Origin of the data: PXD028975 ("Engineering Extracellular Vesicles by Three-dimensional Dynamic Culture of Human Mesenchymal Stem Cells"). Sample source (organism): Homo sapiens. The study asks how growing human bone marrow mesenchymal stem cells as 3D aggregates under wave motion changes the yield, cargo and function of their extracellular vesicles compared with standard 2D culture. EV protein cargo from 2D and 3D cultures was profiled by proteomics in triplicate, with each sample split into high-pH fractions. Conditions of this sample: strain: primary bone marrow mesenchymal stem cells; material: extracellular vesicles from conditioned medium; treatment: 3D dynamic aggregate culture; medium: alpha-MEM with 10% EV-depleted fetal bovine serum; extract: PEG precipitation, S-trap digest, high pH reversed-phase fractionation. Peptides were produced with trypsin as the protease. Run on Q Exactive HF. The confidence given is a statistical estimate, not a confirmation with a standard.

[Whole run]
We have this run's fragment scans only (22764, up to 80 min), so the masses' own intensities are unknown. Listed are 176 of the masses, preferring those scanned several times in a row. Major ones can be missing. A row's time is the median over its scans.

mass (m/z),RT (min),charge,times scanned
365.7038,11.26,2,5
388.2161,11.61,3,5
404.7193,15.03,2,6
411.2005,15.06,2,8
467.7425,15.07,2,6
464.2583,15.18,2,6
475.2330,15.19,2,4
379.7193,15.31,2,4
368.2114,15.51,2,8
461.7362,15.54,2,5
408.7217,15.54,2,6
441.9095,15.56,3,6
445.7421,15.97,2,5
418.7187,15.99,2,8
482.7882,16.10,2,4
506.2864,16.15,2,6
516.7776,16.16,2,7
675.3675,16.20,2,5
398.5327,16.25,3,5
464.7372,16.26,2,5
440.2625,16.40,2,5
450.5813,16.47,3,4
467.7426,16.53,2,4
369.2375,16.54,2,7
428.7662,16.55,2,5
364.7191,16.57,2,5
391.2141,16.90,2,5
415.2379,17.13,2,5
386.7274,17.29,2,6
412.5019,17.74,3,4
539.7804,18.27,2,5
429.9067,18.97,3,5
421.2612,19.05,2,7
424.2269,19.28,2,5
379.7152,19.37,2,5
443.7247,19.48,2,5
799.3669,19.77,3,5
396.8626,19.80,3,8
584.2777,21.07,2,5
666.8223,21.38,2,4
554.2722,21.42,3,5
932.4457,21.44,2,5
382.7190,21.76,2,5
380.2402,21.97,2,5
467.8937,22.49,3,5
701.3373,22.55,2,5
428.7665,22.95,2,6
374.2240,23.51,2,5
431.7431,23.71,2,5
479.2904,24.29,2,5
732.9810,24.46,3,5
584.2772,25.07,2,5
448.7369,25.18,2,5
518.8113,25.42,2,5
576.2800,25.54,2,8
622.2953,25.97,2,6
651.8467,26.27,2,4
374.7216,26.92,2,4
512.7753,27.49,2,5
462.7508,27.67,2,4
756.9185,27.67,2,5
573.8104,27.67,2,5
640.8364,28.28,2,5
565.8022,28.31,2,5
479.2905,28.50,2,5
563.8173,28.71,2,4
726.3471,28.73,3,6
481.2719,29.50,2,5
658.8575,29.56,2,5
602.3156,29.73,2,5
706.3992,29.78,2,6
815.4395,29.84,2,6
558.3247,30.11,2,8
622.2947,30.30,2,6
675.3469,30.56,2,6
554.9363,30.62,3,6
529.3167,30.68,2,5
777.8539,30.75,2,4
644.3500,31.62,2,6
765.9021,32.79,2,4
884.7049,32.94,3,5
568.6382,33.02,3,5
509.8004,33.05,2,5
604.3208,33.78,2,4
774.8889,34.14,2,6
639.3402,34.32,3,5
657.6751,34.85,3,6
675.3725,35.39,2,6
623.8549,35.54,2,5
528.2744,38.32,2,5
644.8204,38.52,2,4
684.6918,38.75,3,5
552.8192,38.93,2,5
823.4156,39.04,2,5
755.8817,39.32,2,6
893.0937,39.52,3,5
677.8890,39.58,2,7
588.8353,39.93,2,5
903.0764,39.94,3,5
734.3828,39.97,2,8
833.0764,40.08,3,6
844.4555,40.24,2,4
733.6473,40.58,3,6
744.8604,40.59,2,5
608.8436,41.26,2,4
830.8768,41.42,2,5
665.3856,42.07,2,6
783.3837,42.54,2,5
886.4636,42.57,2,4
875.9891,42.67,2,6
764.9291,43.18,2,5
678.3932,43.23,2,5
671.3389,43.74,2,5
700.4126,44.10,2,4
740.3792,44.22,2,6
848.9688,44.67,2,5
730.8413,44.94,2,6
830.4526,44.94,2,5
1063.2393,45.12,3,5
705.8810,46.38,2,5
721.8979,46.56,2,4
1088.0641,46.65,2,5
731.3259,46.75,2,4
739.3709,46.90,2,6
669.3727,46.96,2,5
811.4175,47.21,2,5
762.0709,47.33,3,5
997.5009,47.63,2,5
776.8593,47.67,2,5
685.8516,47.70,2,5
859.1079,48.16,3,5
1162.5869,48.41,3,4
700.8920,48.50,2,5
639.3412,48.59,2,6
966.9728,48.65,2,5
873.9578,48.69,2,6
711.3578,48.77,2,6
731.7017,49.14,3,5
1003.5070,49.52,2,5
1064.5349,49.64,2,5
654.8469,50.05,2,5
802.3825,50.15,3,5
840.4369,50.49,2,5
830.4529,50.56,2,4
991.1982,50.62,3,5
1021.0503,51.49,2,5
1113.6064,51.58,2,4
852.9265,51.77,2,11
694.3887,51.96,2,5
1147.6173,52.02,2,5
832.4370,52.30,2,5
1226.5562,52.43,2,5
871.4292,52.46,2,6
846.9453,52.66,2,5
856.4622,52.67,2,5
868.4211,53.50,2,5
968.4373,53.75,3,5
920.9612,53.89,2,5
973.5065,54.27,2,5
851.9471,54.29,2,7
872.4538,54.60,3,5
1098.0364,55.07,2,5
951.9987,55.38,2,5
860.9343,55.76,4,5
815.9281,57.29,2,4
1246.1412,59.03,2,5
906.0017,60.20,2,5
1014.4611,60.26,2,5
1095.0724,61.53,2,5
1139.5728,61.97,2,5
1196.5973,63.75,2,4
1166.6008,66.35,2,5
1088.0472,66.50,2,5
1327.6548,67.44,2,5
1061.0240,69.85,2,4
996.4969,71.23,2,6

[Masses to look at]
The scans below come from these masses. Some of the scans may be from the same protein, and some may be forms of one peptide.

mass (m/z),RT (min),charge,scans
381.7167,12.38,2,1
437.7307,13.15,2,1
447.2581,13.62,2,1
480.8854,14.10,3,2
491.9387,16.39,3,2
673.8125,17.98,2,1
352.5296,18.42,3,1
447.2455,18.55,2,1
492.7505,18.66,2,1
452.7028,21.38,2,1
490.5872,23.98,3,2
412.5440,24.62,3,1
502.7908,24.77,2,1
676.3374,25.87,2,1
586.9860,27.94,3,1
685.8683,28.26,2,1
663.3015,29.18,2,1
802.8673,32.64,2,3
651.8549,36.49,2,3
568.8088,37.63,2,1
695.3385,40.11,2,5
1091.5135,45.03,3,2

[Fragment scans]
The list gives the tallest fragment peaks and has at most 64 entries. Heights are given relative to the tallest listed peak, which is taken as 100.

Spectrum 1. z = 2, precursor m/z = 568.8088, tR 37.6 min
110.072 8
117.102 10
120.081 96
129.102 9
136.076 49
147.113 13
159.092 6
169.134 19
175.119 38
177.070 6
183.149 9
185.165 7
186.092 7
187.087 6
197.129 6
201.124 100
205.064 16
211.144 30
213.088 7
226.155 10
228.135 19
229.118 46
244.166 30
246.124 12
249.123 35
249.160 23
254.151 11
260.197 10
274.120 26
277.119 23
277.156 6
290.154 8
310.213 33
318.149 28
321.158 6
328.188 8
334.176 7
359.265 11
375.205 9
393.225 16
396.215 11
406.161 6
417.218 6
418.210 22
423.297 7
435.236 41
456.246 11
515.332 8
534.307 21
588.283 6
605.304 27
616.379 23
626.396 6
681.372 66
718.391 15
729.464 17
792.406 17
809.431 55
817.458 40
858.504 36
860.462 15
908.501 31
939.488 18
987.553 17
Peak assignments:
- 120.081: imm(F)
- 136.076: imm(Y)
- 169.134: int(VP-CO)
- 175.119: y1
- 197.129: int(VP)
- 201.124: a2
- 228.135: int(VQ)
- 229.118: b2
- 321.158: y2-NH3
- 328.188: b3
- 375.205: int(VQF)
- 418.210: y3-NH3
- 435.236: y3
- 456.246: b4
- 534.307: y4
- 681.372: y5
- 792.406: y6-NH3
- 809.431: y6
- 908.501: y7
Best hit: DIVQFVPYR
Confidence: firm
Protein: Copine-1 (CPNE1, Q99829)
Further peaks fit a co-eluting peptide: FEELTNLIR, 2+, precursor 567.81. Ions: b2 277.119, b3 406.161, y4 515.332, y5 616.379, y6 729.464, y7 858.504, y8 987.553

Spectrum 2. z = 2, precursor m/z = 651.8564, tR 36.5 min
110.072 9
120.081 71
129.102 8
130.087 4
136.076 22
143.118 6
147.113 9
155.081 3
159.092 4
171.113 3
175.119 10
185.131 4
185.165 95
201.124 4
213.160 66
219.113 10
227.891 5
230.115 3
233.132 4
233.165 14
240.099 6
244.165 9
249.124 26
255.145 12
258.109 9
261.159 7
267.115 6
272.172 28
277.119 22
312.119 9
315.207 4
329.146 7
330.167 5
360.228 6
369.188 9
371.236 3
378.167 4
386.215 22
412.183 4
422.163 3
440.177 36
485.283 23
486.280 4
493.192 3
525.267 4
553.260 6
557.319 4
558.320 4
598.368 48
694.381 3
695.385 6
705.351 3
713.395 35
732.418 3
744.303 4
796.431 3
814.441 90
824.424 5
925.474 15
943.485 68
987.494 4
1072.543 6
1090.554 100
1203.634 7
Peak assignments:
- 120.081: imm(F)
- 175.119: y1
- 185.165: a2
- 213.160: b2
- 233.165: int(LF-CO)
- 249.124: int(FE-CO)
- 255.145: y2-NH3
- 261.159: int(LF)
- 272.172: y2
- 277.119: int(FE)
- 330.167: int(TDL)
- 360.228: b3
- 369.188: y3-NH3
- 378.167: int(FET)
- 386.215: y3
- 485.283: y4
- 493.192: int(FETD)
- 598.368: y5
- 695.385: y6-H2O
- 705.351: b6
- 713.395: y6
- 796.431: y7-H2O
- 814.441: y7
- 925.474: y8-H2O
- 943.485: y8
- 1072.543: y9-H2O
- 1090.554: y9
- 1203.634: y10
Best hit: VLFETDLVNPR
Confidence: firm
Protein: Nidogen-1 (NID1, P14543)

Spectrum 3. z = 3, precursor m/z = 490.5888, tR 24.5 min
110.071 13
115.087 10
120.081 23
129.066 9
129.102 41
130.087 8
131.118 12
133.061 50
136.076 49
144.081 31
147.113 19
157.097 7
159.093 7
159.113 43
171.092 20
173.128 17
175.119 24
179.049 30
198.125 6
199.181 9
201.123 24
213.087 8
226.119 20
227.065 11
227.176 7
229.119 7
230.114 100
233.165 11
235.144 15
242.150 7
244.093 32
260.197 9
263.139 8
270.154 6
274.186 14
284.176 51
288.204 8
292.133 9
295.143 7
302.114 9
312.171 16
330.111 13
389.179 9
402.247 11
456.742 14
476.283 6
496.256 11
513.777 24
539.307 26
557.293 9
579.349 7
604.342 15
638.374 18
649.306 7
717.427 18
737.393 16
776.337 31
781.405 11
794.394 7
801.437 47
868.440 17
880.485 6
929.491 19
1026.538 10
Peak assignments:
- 110.071: imm(H)
- 136.076: imm(Y)
- 175.119: y1
- 227.065: b2-NH3
- 244.093: b2
- 270.154: y4²⁺
- 288.204: y2
- 402.247: y3
- 456.742: y7-NH3²⁺
- 513.777: y8²⁺
- 539.307: y4
- 557.293: y9²⁺
- 638.374: y5
- 801.437: y6
- 929.491: y7
- 1026.538: y8
Best hit: DQLSPQYVHNLR
Confidence: firm
Protein: Exostosin-1 (EXT1, Q16394)

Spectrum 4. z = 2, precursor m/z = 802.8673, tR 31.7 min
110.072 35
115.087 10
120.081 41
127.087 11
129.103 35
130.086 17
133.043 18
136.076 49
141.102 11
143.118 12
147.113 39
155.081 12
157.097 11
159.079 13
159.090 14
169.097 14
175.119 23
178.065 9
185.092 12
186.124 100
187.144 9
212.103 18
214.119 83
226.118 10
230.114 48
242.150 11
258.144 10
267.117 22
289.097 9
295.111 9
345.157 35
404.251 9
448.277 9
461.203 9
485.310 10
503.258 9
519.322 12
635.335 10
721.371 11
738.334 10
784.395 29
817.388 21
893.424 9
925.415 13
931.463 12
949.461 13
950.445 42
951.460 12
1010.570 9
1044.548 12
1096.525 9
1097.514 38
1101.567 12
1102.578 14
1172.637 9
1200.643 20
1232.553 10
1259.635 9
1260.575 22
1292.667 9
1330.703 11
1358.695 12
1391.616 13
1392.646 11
Peak assignments: no ion series assigned
Best hit: no peptide assigned

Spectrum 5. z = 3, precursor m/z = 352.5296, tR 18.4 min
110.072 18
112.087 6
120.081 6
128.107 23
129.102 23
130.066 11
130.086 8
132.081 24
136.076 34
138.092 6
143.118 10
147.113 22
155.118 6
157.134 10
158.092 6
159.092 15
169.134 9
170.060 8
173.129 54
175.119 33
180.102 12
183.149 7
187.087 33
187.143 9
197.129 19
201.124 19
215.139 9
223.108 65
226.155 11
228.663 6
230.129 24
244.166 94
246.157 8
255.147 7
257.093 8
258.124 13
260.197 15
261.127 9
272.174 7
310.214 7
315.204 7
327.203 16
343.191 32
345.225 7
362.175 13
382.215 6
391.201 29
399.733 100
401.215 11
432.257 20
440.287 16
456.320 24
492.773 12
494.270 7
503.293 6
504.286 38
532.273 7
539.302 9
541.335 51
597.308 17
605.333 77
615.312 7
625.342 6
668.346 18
Peak assignments:
- 112.087: imm(R-NH3)
- 158.092: y1-NH3
- 159.092: imm(W)
- 175.119: y1
- 230.129: a2
- 258.124: b2
- 343.191: y6²⁺
- 399.733: y7²⁺
- 401.215: y3
- 492.773: y8²⁺
- 539.302: y4-H2O
- 597.308: y5-NH3
- 668.346: y6-NH3
Best hit: AWLAGRPER
Confidence: firm
Protein: Platelet glycoprotein Ib beta chain (GP1BB, P13224)

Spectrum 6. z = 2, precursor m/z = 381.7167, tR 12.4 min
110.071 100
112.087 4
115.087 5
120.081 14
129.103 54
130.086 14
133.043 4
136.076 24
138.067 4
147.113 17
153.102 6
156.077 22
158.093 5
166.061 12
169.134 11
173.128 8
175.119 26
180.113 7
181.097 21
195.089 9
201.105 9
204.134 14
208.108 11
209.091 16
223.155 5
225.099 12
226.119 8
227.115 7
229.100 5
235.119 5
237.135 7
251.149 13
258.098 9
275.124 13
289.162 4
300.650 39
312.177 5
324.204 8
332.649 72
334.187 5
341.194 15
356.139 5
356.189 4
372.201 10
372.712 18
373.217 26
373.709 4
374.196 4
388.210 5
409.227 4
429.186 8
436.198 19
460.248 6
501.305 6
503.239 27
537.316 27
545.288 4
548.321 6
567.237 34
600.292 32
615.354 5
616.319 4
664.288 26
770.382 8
Peak assignments:
- 110.071: imm(H)
- 129.103: y1-H2O
- 130.086: y1-NH3
- 147.113: y1
- 204.134: y2
- 208.108: b2-H2O
- 209.091: b2-NH3
- 226.119: b2
- 334.187: int(PVH)
- 341.194: y3
- 372.712: precursor-H2O²⁺
- 537.316: y5
- 616.319: b6
Best hit: QPPVHGK
Confidence: good
Protein: Isoform 2 of Mannan-binding lectin serine protease 1 (MASP1, P48740-2) (or a close relative)

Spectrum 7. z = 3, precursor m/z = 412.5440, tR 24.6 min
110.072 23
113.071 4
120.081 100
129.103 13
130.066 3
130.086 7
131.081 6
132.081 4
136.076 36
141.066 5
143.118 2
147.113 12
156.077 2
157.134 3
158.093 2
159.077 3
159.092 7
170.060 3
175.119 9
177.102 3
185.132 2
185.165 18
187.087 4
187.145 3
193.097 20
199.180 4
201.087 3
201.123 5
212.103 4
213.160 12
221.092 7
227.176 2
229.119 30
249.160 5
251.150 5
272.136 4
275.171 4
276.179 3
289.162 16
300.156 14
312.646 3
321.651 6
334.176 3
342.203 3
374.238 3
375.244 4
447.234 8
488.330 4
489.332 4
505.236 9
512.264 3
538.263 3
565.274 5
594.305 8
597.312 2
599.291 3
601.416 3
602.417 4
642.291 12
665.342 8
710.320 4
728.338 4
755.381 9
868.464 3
Peak assignments:
- 110.072: imm(H)
- 120.081: imm(F)
- 136.076: imm(Y)
- 158.093: y1-NH3
- 175.119: y1
- 177.102: a2
- 187.087: b2-H2O
- 193.097: int(GY-CO)
- 199.180: int(IL-CO)
- 221.092: int(GY)
- 227.176: int(IL)
- 251.150: int(LH)
- 272.136: y2-NH3
- 289.162: y2
- 312.646: y5-H2O²⁺
- 321.651: y5²⁺
- 334.176: int(GYI)
- 505.236: y4
- 642.291: y5
- 755.381: y6
- 868.464: y7
Best hit: FGYILHTDNR
Confidence: firm
Protein: Isoform 2 of Mannan-binding lectin serine protease 1 (MASP1, P48740-2) (or a close relative)

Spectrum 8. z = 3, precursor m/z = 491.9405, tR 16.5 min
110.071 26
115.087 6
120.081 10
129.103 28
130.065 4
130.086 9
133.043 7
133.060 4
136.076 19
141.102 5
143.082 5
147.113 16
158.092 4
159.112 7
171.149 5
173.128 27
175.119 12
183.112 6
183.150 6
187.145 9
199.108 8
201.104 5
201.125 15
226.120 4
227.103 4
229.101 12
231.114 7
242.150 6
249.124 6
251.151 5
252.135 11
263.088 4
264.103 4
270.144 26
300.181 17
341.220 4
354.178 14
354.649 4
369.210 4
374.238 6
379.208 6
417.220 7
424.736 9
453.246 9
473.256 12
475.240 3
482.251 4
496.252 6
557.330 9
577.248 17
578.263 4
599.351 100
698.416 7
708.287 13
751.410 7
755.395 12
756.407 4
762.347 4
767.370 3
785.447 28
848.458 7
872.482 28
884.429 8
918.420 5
Peak assignments:
- 110.071: imm(H)
- 115.087: a2
- 129.103: y1-H2O
- 130.086: y1-NH3
- 143.082: b2
- 147.113: y1
- 242.150: b3
- 341.220: b4
- 424.736: y8²⁺
- 473.256: y9²⁺
- 751.410: y7
- 848.458: y8
Best hit: AAVVTSPPPTTAPHK
Confidence: good
Protein: Alpha-adducin (ADD1, P35611)

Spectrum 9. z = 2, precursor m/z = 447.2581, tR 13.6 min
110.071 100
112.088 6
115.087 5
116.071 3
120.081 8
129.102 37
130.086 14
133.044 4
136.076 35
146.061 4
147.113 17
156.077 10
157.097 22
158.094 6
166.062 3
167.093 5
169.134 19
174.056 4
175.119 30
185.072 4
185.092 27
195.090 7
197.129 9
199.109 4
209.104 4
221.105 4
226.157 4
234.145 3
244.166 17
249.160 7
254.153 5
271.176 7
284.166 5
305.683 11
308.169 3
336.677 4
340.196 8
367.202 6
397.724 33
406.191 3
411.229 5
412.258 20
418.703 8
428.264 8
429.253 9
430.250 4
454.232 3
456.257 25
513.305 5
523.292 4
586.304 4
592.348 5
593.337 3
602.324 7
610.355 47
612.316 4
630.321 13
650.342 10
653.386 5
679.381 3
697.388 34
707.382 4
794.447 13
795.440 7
Peak assignments:
- 129.102: y1-H2O
- 130.086: y1-NH3
- 147.113: y1
- 169.134: a2
- 197.129: b2
- 226.157: y2-H2O
- 244.166: y2
- 284.166: b3
- 305.683: y6²⁺
- 340.196: y7-H2O²⁺
- 397.724: y8²⁺
- 412.258: y4
- 513.305: y5
- 592.348: y6-H2O
- 593.337: y6-NH3
- 610.355: y6
- 650.342: b7
- 679.381: y7-H2O
- 697.388: y7
- 794.447: y8
Best hit: VPSPTPAPK
Confidence: firm
Protein: Serine/arginine repetitive matrix protein 2 (SRRM2, Q9UQ35)

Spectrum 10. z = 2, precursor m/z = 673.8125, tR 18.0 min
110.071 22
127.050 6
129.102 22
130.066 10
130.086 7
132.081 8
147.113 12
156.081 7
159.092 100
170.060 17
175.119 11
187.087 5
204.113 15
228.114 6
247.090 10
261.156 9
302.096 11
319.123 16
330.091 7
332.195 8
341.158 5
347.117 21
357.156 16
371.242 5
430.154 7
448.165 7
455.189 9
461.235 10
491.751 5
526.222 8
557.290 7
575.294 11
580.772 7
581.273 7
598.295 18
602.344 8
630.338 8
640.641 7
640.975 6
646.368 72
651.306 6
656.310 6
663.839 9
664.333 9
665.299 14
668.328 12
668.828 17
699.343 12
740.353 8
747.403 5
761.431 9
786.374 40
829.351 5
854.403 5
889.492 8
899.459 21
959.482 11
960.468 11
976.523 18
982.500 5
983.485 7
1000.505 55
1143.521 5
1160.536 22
Peak assignments:
- 110.071: imm(H)
- 129.102: y1-H2O
- 130.086: y1-NH3
- 147.113: y1
- 159.092: imm(W)
- 261.156: y2
- 319.123: a2
- 332.195: y3
- 347.117: b2
- 430.154: b3-H2O
- 448.165: b3
- 455.189: int(STHE)
- 461.235: y4
- 491.751: y9-H2O²⁺
- 580.772: y10²⁺
- 581.273: y5-NH3
- 598.295: y5
- 665.299: precursor-NH3²⁺
- 699.343: y6
- 786.374: y7
- 899.459: y8
- 982.500: y9-H2O
- 983.485: y9-NH3
- 1000.505: y9
- 1143.521: y10-NH3
- 1160.536: y10
Best hit: WC(cam)TISTHEANK
Confidence: firm
Protein: Serotransferrin (TF, Q29443, Bos taurus), a common contaminant

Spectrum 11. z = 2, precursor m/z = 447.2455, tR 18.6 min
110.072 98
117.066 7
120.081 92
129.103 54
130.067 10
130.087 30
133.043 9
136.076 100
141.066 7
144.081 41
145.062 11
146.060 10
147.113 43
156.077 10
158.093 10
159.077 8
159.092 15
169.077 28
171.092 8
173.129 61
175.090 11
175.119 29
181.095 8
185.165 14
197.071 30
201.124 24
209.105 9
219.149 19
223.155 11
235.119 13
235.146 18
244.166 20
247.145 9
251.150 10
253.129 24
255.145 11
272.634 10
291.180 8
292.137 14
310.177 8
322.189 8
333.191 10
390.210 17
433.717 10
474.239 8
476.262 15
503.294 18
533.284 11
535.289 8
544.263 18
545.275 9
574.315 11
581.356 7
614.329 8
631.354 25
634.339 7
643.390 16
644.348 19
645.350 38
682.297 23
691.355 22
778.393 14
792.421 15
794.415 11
Peak assignments:
- 136.076: imm(Y)
- 158.093: y1-NH3
- 175.119: y1
- 235.146: a2
- 333.191: y3
- 390.210: y4
- 503.294: y5
- 614.329: y6-NH3
- 631.354: y6
- 794.415: y7
Best hit: VYQLGGTR
Confidence: firm
Protein: RNA polymerase-associated protein RTF1 homolog (RTF1, Q92541)

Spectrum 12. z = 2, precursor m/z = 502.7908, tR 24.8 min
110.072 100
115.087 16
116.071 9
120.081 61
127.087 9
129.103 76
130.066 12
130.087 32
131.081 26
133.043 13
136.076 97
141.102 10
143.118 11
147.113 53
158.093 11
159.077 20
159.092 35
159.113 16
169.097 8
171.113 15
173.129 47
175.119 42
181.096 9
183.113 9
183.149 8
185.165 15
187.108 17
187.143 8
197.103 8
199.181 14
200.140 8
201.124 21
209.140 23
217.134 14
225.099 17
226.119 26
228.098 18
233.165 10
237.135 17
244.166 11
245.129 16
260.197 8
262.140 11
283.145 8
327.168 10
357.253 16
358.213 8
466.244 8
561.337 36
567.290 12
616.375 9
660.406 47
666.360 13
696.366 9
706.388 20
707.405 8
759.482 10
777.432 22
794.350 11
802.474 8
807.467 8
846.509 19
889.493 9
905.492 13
Peak assignments:
- 131.081: a2
- 158.093: y1-NH3
- 159.077: b2
- 175.119: y1
- 228.098: b3-H2O
- 245.129: y2-NH3
- 327.168: b4-H2O
- 358.213: y3-NH3
- 561.337: y5
- 660.406: y6
- 759.482: y7
- 846.509: y8
Best hit: SASVVSVISR
Confidence: firm
Protein: Dolichyl-diphosphooligosaccharide--protein glycosyltransferase subunit DAD1 (DAD1, P61803)

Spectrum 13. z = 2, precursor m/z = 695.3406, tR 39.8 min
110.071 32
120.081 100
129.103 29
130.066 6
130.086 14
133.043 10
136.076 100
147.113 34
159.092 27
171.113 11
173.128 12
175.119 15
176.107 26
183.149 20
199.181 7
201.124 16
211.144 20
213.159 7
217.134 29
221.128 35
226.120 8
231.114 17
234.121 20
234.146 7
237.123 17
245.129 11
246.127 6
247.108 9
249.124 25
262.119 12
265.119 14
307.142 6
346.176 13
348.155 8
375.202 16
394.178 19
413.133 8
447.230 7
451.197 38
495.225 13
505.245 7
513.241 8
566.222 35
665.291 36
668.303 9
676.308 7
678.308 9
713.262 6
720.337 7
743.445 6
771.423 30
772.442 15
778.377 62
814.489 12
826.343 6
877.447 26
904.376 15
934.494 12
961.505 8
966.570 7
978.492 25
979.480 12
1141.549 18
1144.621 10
Peak assignments:
- 120.081: imm(F)
- 129.103: y1-H2O
- 130.086: y1-NH3
- 133.043: imm(C(cam))
- 136.076: imm(Y)
- 147.113: y1
- 173.128: int(TV-CO)
- 201.124: int(TV)
- 213.159: int(VL)
- 221.128: a2
- 231.114: b2-H2O
- 234.146: y2
- 237.123: int(TY-CO)
- 247.108: int(TY-H2O)
- 249.124: b2
- 265.119: int(TY)
- 394.178: y3
- 451.197: y4
- 495.225: b4-H2O
- 513.241: b4
- 566.222: y5
- 665.291: y6
- 778.377: y7
- 877.447: y8
- 978.492: y9
- 1141.549: y10
Best hit: FTYTVLVDGC(cam)SK
Confidence: firm
Protein: Collagen alpha-2(I) chain (COL1A2, P08123)

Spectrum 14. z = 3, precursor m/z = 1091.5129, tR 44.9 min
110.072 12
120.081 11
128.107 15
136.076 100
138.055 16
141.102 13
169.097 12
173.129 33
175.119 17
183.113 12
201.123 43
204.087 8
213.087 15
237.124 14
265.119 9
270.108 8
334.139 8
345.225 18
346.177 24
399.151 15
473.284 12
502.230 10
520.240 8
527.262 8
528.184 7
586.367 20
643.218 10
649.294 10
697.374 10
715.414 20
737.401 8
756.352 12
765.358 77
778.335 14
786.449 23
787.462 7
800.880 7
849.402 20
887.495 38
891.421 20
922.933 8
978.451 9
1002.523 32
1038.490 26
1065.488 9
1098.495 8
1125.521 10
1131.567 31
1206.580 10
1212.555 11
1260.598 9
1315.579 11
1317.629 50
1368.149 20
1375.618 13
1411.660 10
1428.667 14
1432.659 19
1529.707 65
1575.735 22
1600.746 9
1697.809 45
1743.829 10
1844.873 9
Peak assignments: no ion series assigned
Best hit: unidentified

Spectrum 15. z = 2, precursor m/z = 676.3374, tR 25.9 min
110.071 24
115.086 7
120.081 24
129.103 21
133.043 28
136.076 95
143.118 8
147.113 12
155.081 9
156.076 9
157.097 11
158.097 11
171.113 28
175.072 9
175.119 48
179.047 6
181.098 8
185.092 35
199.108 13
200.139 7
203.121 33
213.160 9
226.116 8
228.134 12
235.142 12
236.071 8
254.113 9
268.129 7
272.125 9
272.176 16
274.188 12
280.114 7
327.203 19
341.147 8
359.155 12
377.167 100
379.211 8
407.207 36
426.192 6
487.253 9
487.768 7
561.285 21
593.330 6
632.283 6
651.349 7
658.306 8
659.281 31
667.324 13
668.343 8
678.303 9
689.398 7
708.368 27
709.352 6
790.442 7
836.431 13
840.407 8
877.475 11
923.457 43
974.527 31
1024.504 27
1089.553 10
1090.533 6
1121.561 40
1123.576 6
Peak assignments:
- 120.081: imm(F)
- 175.119: y1
- 203.121: a2
- 274.188: y2
- 487.253: y4-NH3
- 561.285: y10²⁺
- 651.349: y5
- 667.324: precursor-H2O²⁺
- 708.368: y6
- 836.431: y7
- 923.457: y8
- 1024.504: y9
- 1121.561: y10
Best hit: MVPTSQGFTEVR
Confidence: firm
Protein: Protein Niban 2 (NIBAN2, Q96TA1)

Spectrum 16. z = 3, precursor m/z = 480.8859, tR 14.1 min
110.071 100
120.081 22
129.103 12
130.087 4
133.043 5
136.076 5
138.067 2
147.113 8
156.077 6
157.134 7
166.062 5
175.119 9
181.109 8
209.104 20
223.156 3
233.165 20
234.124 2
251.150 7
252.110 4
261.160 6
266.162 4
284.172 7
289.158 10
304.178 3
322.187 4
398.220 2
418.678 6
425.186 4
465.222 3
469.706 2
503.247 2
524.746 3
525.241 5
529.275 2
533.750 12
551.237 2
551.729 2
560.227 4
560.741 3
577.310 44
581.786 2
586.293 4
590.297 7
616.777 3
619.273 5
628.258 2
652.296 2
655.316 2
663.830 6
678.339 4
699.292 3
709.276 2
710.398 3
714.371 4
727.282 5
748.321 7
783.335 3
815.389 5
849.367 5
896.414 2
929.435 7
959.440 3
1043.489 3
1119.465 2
Peak assignments:
- 120.081: imm(F)
- 133.043: imm(C(cam))
- 175.119: y1
- 304.178: y2-H2O
- 322.187: y2
- 425.186: y7-NH3²⁺
- 524.746: y9-H2O²⁺
- 525.241: y9-NH3²⁺
- 533.750: y9²⁺
- 849.367: y7-NH3
- 959.440: b10
- 1119.465: b11
Best hit: ETGSISAPSEC(cam)FR
Confidence: tentative
Protein: Sex comb on midleg-like protein 2 (SCML2, Q9UQR0), if the peptide is right

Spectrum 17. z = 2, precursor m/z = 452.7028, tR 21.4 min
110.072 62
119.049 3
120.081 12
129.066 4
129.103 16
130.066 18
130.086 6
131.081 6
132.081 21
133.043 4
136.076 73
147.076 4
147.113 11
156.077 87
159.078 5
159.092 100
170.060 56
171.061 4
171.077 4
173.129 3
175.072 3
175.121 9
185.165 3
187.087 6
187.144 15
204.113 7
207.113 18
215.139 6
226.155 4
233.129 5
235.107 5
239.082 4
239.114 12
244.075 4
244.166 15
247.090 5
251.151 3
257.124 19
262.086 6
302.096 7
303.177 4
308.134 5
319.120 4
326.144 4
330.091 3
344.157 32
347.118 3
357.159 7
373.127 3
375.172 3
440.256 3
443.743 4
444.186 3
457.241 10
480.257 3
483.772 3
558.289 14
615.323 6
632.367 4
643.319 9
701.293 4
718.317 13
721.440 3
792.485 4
Compared with scan 10, the neutral mass is about 442.22 Da lighter. Recurring here: that scan's b2. Shifted by that mass: scan 10's y5 to 156.077 (y1 here), y6 to 257.124 (y2 here), y7 to 344.157 (y3 here), y8 to 457.241 (y4 here), y9 to 558.289 (y5 here).
Peak assignments:
- 110.072: imm(H)
- 133.043: imm(C(cam))
- 156.077: y1
- 159.092: imm(W)
- 187.144: int(TI-CO)
- 215.139: int(TI)
- 239.114: y2-H2O
- 244.075: int(C(cam)T-H2O)
- 257.124: y2
- 262.086: int(C(cam)T)
- 319.120: a2
- 326.144: y3-H2O
- 344.157: y3
- 347.118: b2
- 357.159: int(C(cam)TI-H2O)
- 375.172: int(C(cam)TI)
- 444.186: precursor-NH3²⁺
- 457.241: y4
- 558.289: y5
- 718.317: y6
Best hit: WC(cam)TISTH
Confidence: firm
Protein: Serotransferrin (TF, Q29443, Bos taurus), a common contaminant

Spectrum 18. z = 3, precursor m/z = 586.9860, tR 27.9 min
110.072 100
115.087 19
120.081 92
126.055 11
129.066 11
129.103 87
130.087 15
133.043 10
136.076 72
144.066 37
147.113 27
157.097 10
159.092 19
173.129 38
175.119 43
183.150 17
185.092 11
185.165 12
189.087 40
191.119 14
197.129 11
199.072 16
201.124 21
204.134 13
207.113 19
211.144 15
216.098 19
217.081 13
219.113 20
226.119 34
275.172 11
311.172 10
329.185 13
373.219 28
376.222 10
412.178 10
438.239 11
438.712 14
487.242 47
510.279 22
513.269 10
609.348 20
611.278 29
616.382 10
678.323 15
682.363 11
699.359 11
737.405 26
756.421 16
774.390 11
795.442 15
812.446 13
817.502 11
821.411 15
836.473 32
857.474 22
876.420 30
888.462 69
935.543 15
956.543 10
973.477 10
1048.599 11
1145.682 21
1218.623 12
Peak assignments:
- 133.043: imm(C(cam))
- 173.129: a2
- 175.119: y1
- 201.124: b2
- 311.172: b3-H2O
- 329.185: b3
- 678.323: y5
- 774.390: y6-NH3
- 888.462: y7
- 1218.623: y10
Best hit: LSQLVSDKPLTEC(cam)IR
Confidence: fair
Protein: Adenosine kinase (ADK, P55263), if the peptide is right

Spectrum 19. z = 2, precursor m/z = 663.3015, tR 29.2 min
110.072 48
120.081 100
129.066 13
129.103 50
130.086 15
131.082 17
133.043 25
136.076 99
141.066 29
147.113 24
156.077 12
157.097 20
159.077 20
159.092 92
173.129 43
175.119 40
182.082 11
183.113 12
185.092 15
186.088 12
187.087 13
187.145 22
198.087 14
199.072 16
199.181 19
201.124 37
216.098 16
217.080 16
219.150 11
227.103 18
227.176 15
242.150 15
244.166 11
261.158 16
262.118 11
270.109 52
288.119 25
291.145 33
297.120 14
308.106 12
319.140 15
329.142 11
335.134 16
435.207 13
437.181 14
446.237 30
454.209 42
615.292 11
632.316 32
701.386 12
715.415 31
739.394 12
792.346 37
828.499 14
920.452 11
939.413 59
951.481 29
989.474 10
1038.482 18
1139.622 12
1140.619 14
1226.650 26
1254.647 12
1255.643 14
Peak assignments:
- 120.081: imm(F)
- 129.103: y1-H2O
- 130.086: y1-NH3
- 131.082: a2
- 133.043: imm(C(cam))
- 141.066: b2-H2O
- 147.113: y1
- 159.077: b2
- 159.092: imm(W)
- 261.158: y2
- 270.109: b3-H2O
- 288.119: b3
- 446.237: y4
- 615.292: y5-NH3
- 632.316: y5
- 792.346: y6
- 939.413: y7
- 1038.482: y8
Best hit: ASEVFC(cam)WGQNK
Confidence: firm
Protein: Probable E3 ubiquitin-protein ligase HERC4 (HERC4, Q5GLZ8)

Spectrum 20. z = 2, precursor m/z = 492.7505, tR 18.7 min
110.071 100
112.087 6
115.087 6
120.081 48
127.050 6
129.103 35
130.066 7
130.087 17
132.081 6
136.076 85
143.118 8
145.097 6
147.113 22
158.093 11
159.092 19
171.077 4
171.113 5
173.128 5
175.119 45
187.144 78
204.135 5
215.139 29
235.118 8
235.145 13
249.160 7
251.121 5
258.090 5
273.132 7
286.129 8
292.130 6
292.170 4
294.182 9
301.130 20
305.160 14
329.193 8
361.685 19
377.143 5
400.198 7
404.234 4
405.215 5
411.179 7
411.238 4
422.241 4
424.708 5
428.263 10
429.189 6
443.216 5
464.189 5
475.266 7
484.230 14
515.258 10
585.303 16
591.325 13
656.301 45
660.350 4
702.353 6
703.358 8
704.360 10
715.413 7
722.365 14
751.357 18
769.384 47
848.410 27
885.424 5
Peak assignments:
- 110.071: imm(H)
- 120.081: imm(F)
- 129.103: y1-H2O
- 130.087: y1-NH3
- 136.076: imm(Y)
- 147.113: y1
- 235.145: a2
- 273.132: b4-H2O²⁺
- 294.182: y2
- 361.685: y5²⁺
- 400.198: b3
- 405.215: y3-NH3
- 422.241: y3
- 429.189: int(HYQ)
- 443.216: y6²⁺
- 585.303: y4
- 722.365: y5
- 885.424: y6
Best hit: VYHYQFK
Confidence: firm
Protein: Hepatic triacylglycerol lipase (LIPC, P11150)

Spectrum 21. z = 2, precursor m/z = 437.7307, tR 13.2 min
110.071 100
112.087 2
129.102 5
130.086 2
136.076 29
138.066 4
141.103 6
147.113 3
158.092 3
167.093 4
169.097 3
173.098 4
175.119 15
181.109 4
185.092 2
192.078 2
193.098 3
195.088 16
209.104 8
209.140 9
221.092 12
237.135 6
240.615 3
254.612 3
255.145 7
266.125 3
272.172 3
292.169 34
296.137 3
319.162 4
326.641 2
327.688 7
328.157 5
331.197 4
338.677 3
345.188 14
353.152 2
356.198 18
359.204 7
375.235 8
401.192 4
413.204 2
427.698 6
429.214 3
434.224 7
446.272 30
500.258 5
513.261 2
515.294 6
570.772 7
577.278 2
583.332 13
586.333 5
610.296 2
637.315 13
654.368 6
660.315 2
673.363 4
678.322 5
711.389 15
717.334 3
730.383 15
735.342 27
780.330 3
Peak assignments:
- 110.071: imm(H)
- 112.087: imm(R-NH3)
- 136.076: imm(Y)
- 158.092: y1-NH3
- 175.119: y1
- 181.109: int(AH-CO)
- 193.098: a2
- 209.104: int(AH)
- 221.092: b2
- 266.125: int(GAH)
- 292.169: y5²⁺
- 296.137: int(HAS)
- 327.688: y6²⁺
- 356.198: y7²⁺
- 375.235: y3
- 429.214: precursor-NH3²⁺
- 446.272: y4
- 583.332: y5
- 654.368: y6
- 711.389: y7
Best hit: YGAHASLR
Confidence: firm
Protein: Olfactomedin-like protein 3 (OLFML3, Q9NRN5)

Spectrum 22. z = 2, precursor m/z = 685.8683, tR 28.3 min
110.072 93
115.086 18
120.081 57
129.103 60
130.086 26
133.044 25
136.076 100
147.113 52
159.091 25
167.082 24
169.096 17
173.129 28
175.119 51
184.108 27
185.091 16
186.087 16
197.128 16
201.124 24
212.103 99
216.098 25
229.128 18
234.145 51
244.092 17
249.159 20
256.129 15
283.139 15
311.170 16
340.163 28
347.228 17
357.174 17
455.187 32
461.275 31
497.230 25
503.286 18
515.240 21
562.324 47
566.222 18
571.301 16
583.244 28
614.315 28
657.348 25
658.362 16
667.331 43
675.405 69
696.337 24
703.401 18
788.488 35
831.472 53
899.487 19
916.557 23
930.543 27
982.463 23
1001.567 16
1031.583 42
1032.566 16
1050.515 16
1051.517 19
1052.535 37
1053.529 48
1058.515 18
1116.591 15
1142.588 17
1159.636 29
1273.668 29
Peak assignments:
- 129.103: y1-H2O
- 130.086: y1-NH3
- 147.113: y1
- 184.108: a2
- 212.103: b2
- 234.145: y2
- 340.163: b3
- 347.228: y3
- 455.187: b4
- 461.275: y4
- 562.324: y5
- 566.222: b5-NH3
- 583.244: b5
- 675.405: y6
- 696.337: b6
- 788.488: y7
- 916.557: y8
- 1031.583: y9
- 1142.588: y10-NH3
- 1159.636: y10
- 1273.668: y11
Best hit: PNQDQILTNLSK
Confidence: firm
Protein: Procollagen C-endopeptidase enhancer 1 (PCOLCE, Q15113)

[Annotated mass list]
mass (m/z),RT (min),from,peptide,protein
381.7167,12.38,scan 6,QPPVHGK,MASP1 (or a close relative)
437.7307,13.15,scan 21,YGAHASLR,OLFML3
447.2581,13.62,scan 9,VPSPTPAPK,SRRM2
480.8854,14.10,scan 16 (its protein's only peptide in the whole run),ETGSISAPSEC(cam)FR (only a guess),"SCML2, if the peptide is right (rests on one peptide)"
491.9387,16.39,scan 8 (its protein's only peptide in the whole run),AAVVTSPPPTTAPHK,ADD1 (rests on one peptide)
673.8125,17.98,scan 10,WC(cam)TISTHEANK,"TF of Bos taurus, a contaminant"
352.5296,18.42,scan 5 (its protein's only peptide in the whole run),AWLAGRPER,GP1BB (rests on one peptide)
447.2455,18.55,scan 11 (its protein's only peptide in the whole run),VYQLGGTR,RTF1 (rests on one peptide)
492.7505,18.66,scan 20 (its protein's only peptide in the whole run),VYHYQFK,LIPC (rests on one peptide)
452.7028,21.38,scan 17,WC(cam)TISTH,"TF of Bos taurus, a contaminant"
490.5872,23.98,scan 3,DQLSPQYVHNLR,EXT1
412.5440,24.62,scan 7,FGYILHTDNR,MASP1 (or a close relative)
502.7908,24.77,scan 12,SASVVSVISR,DAD1
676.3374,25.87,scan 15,MVPTSQGFTEVR,NIBAN2
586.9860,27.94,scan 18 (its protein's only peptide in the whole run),LSQLVSDKPLTEC(cam)IR (uncertain),"ADK, if the peptide is right (rests on one peptide)"
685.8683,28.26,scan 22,PNQDQILTNLSK,PCOLCE
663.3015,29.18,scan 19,ASEVFC(cam)WGQNK,HERC4
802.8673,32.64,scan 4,no label,-
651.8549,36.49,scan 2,VLFETDLVNPR,NID1
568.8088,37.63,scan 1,DIVQFVPYR,CPNE1
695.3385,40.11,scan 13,FTYTVLVDGC(cam)SK,COL1A2
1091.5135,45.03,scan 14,no label,-

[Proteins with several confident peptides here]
- Scans 6 and 7: 2 peptides of Isoform 2 of Mannan-binding lectin serine protease 1 (MASP1, P48740-2). These scans cover residues 170-179 and 305-311 of its 728 residues. Each could also come from a close relative.
- Scans 10 and 17: 2 peptides of Serotransferrin (TF, Q29443, Bos taurus), a common contaminant. These scans cover residues 27-37 of its 704 residues.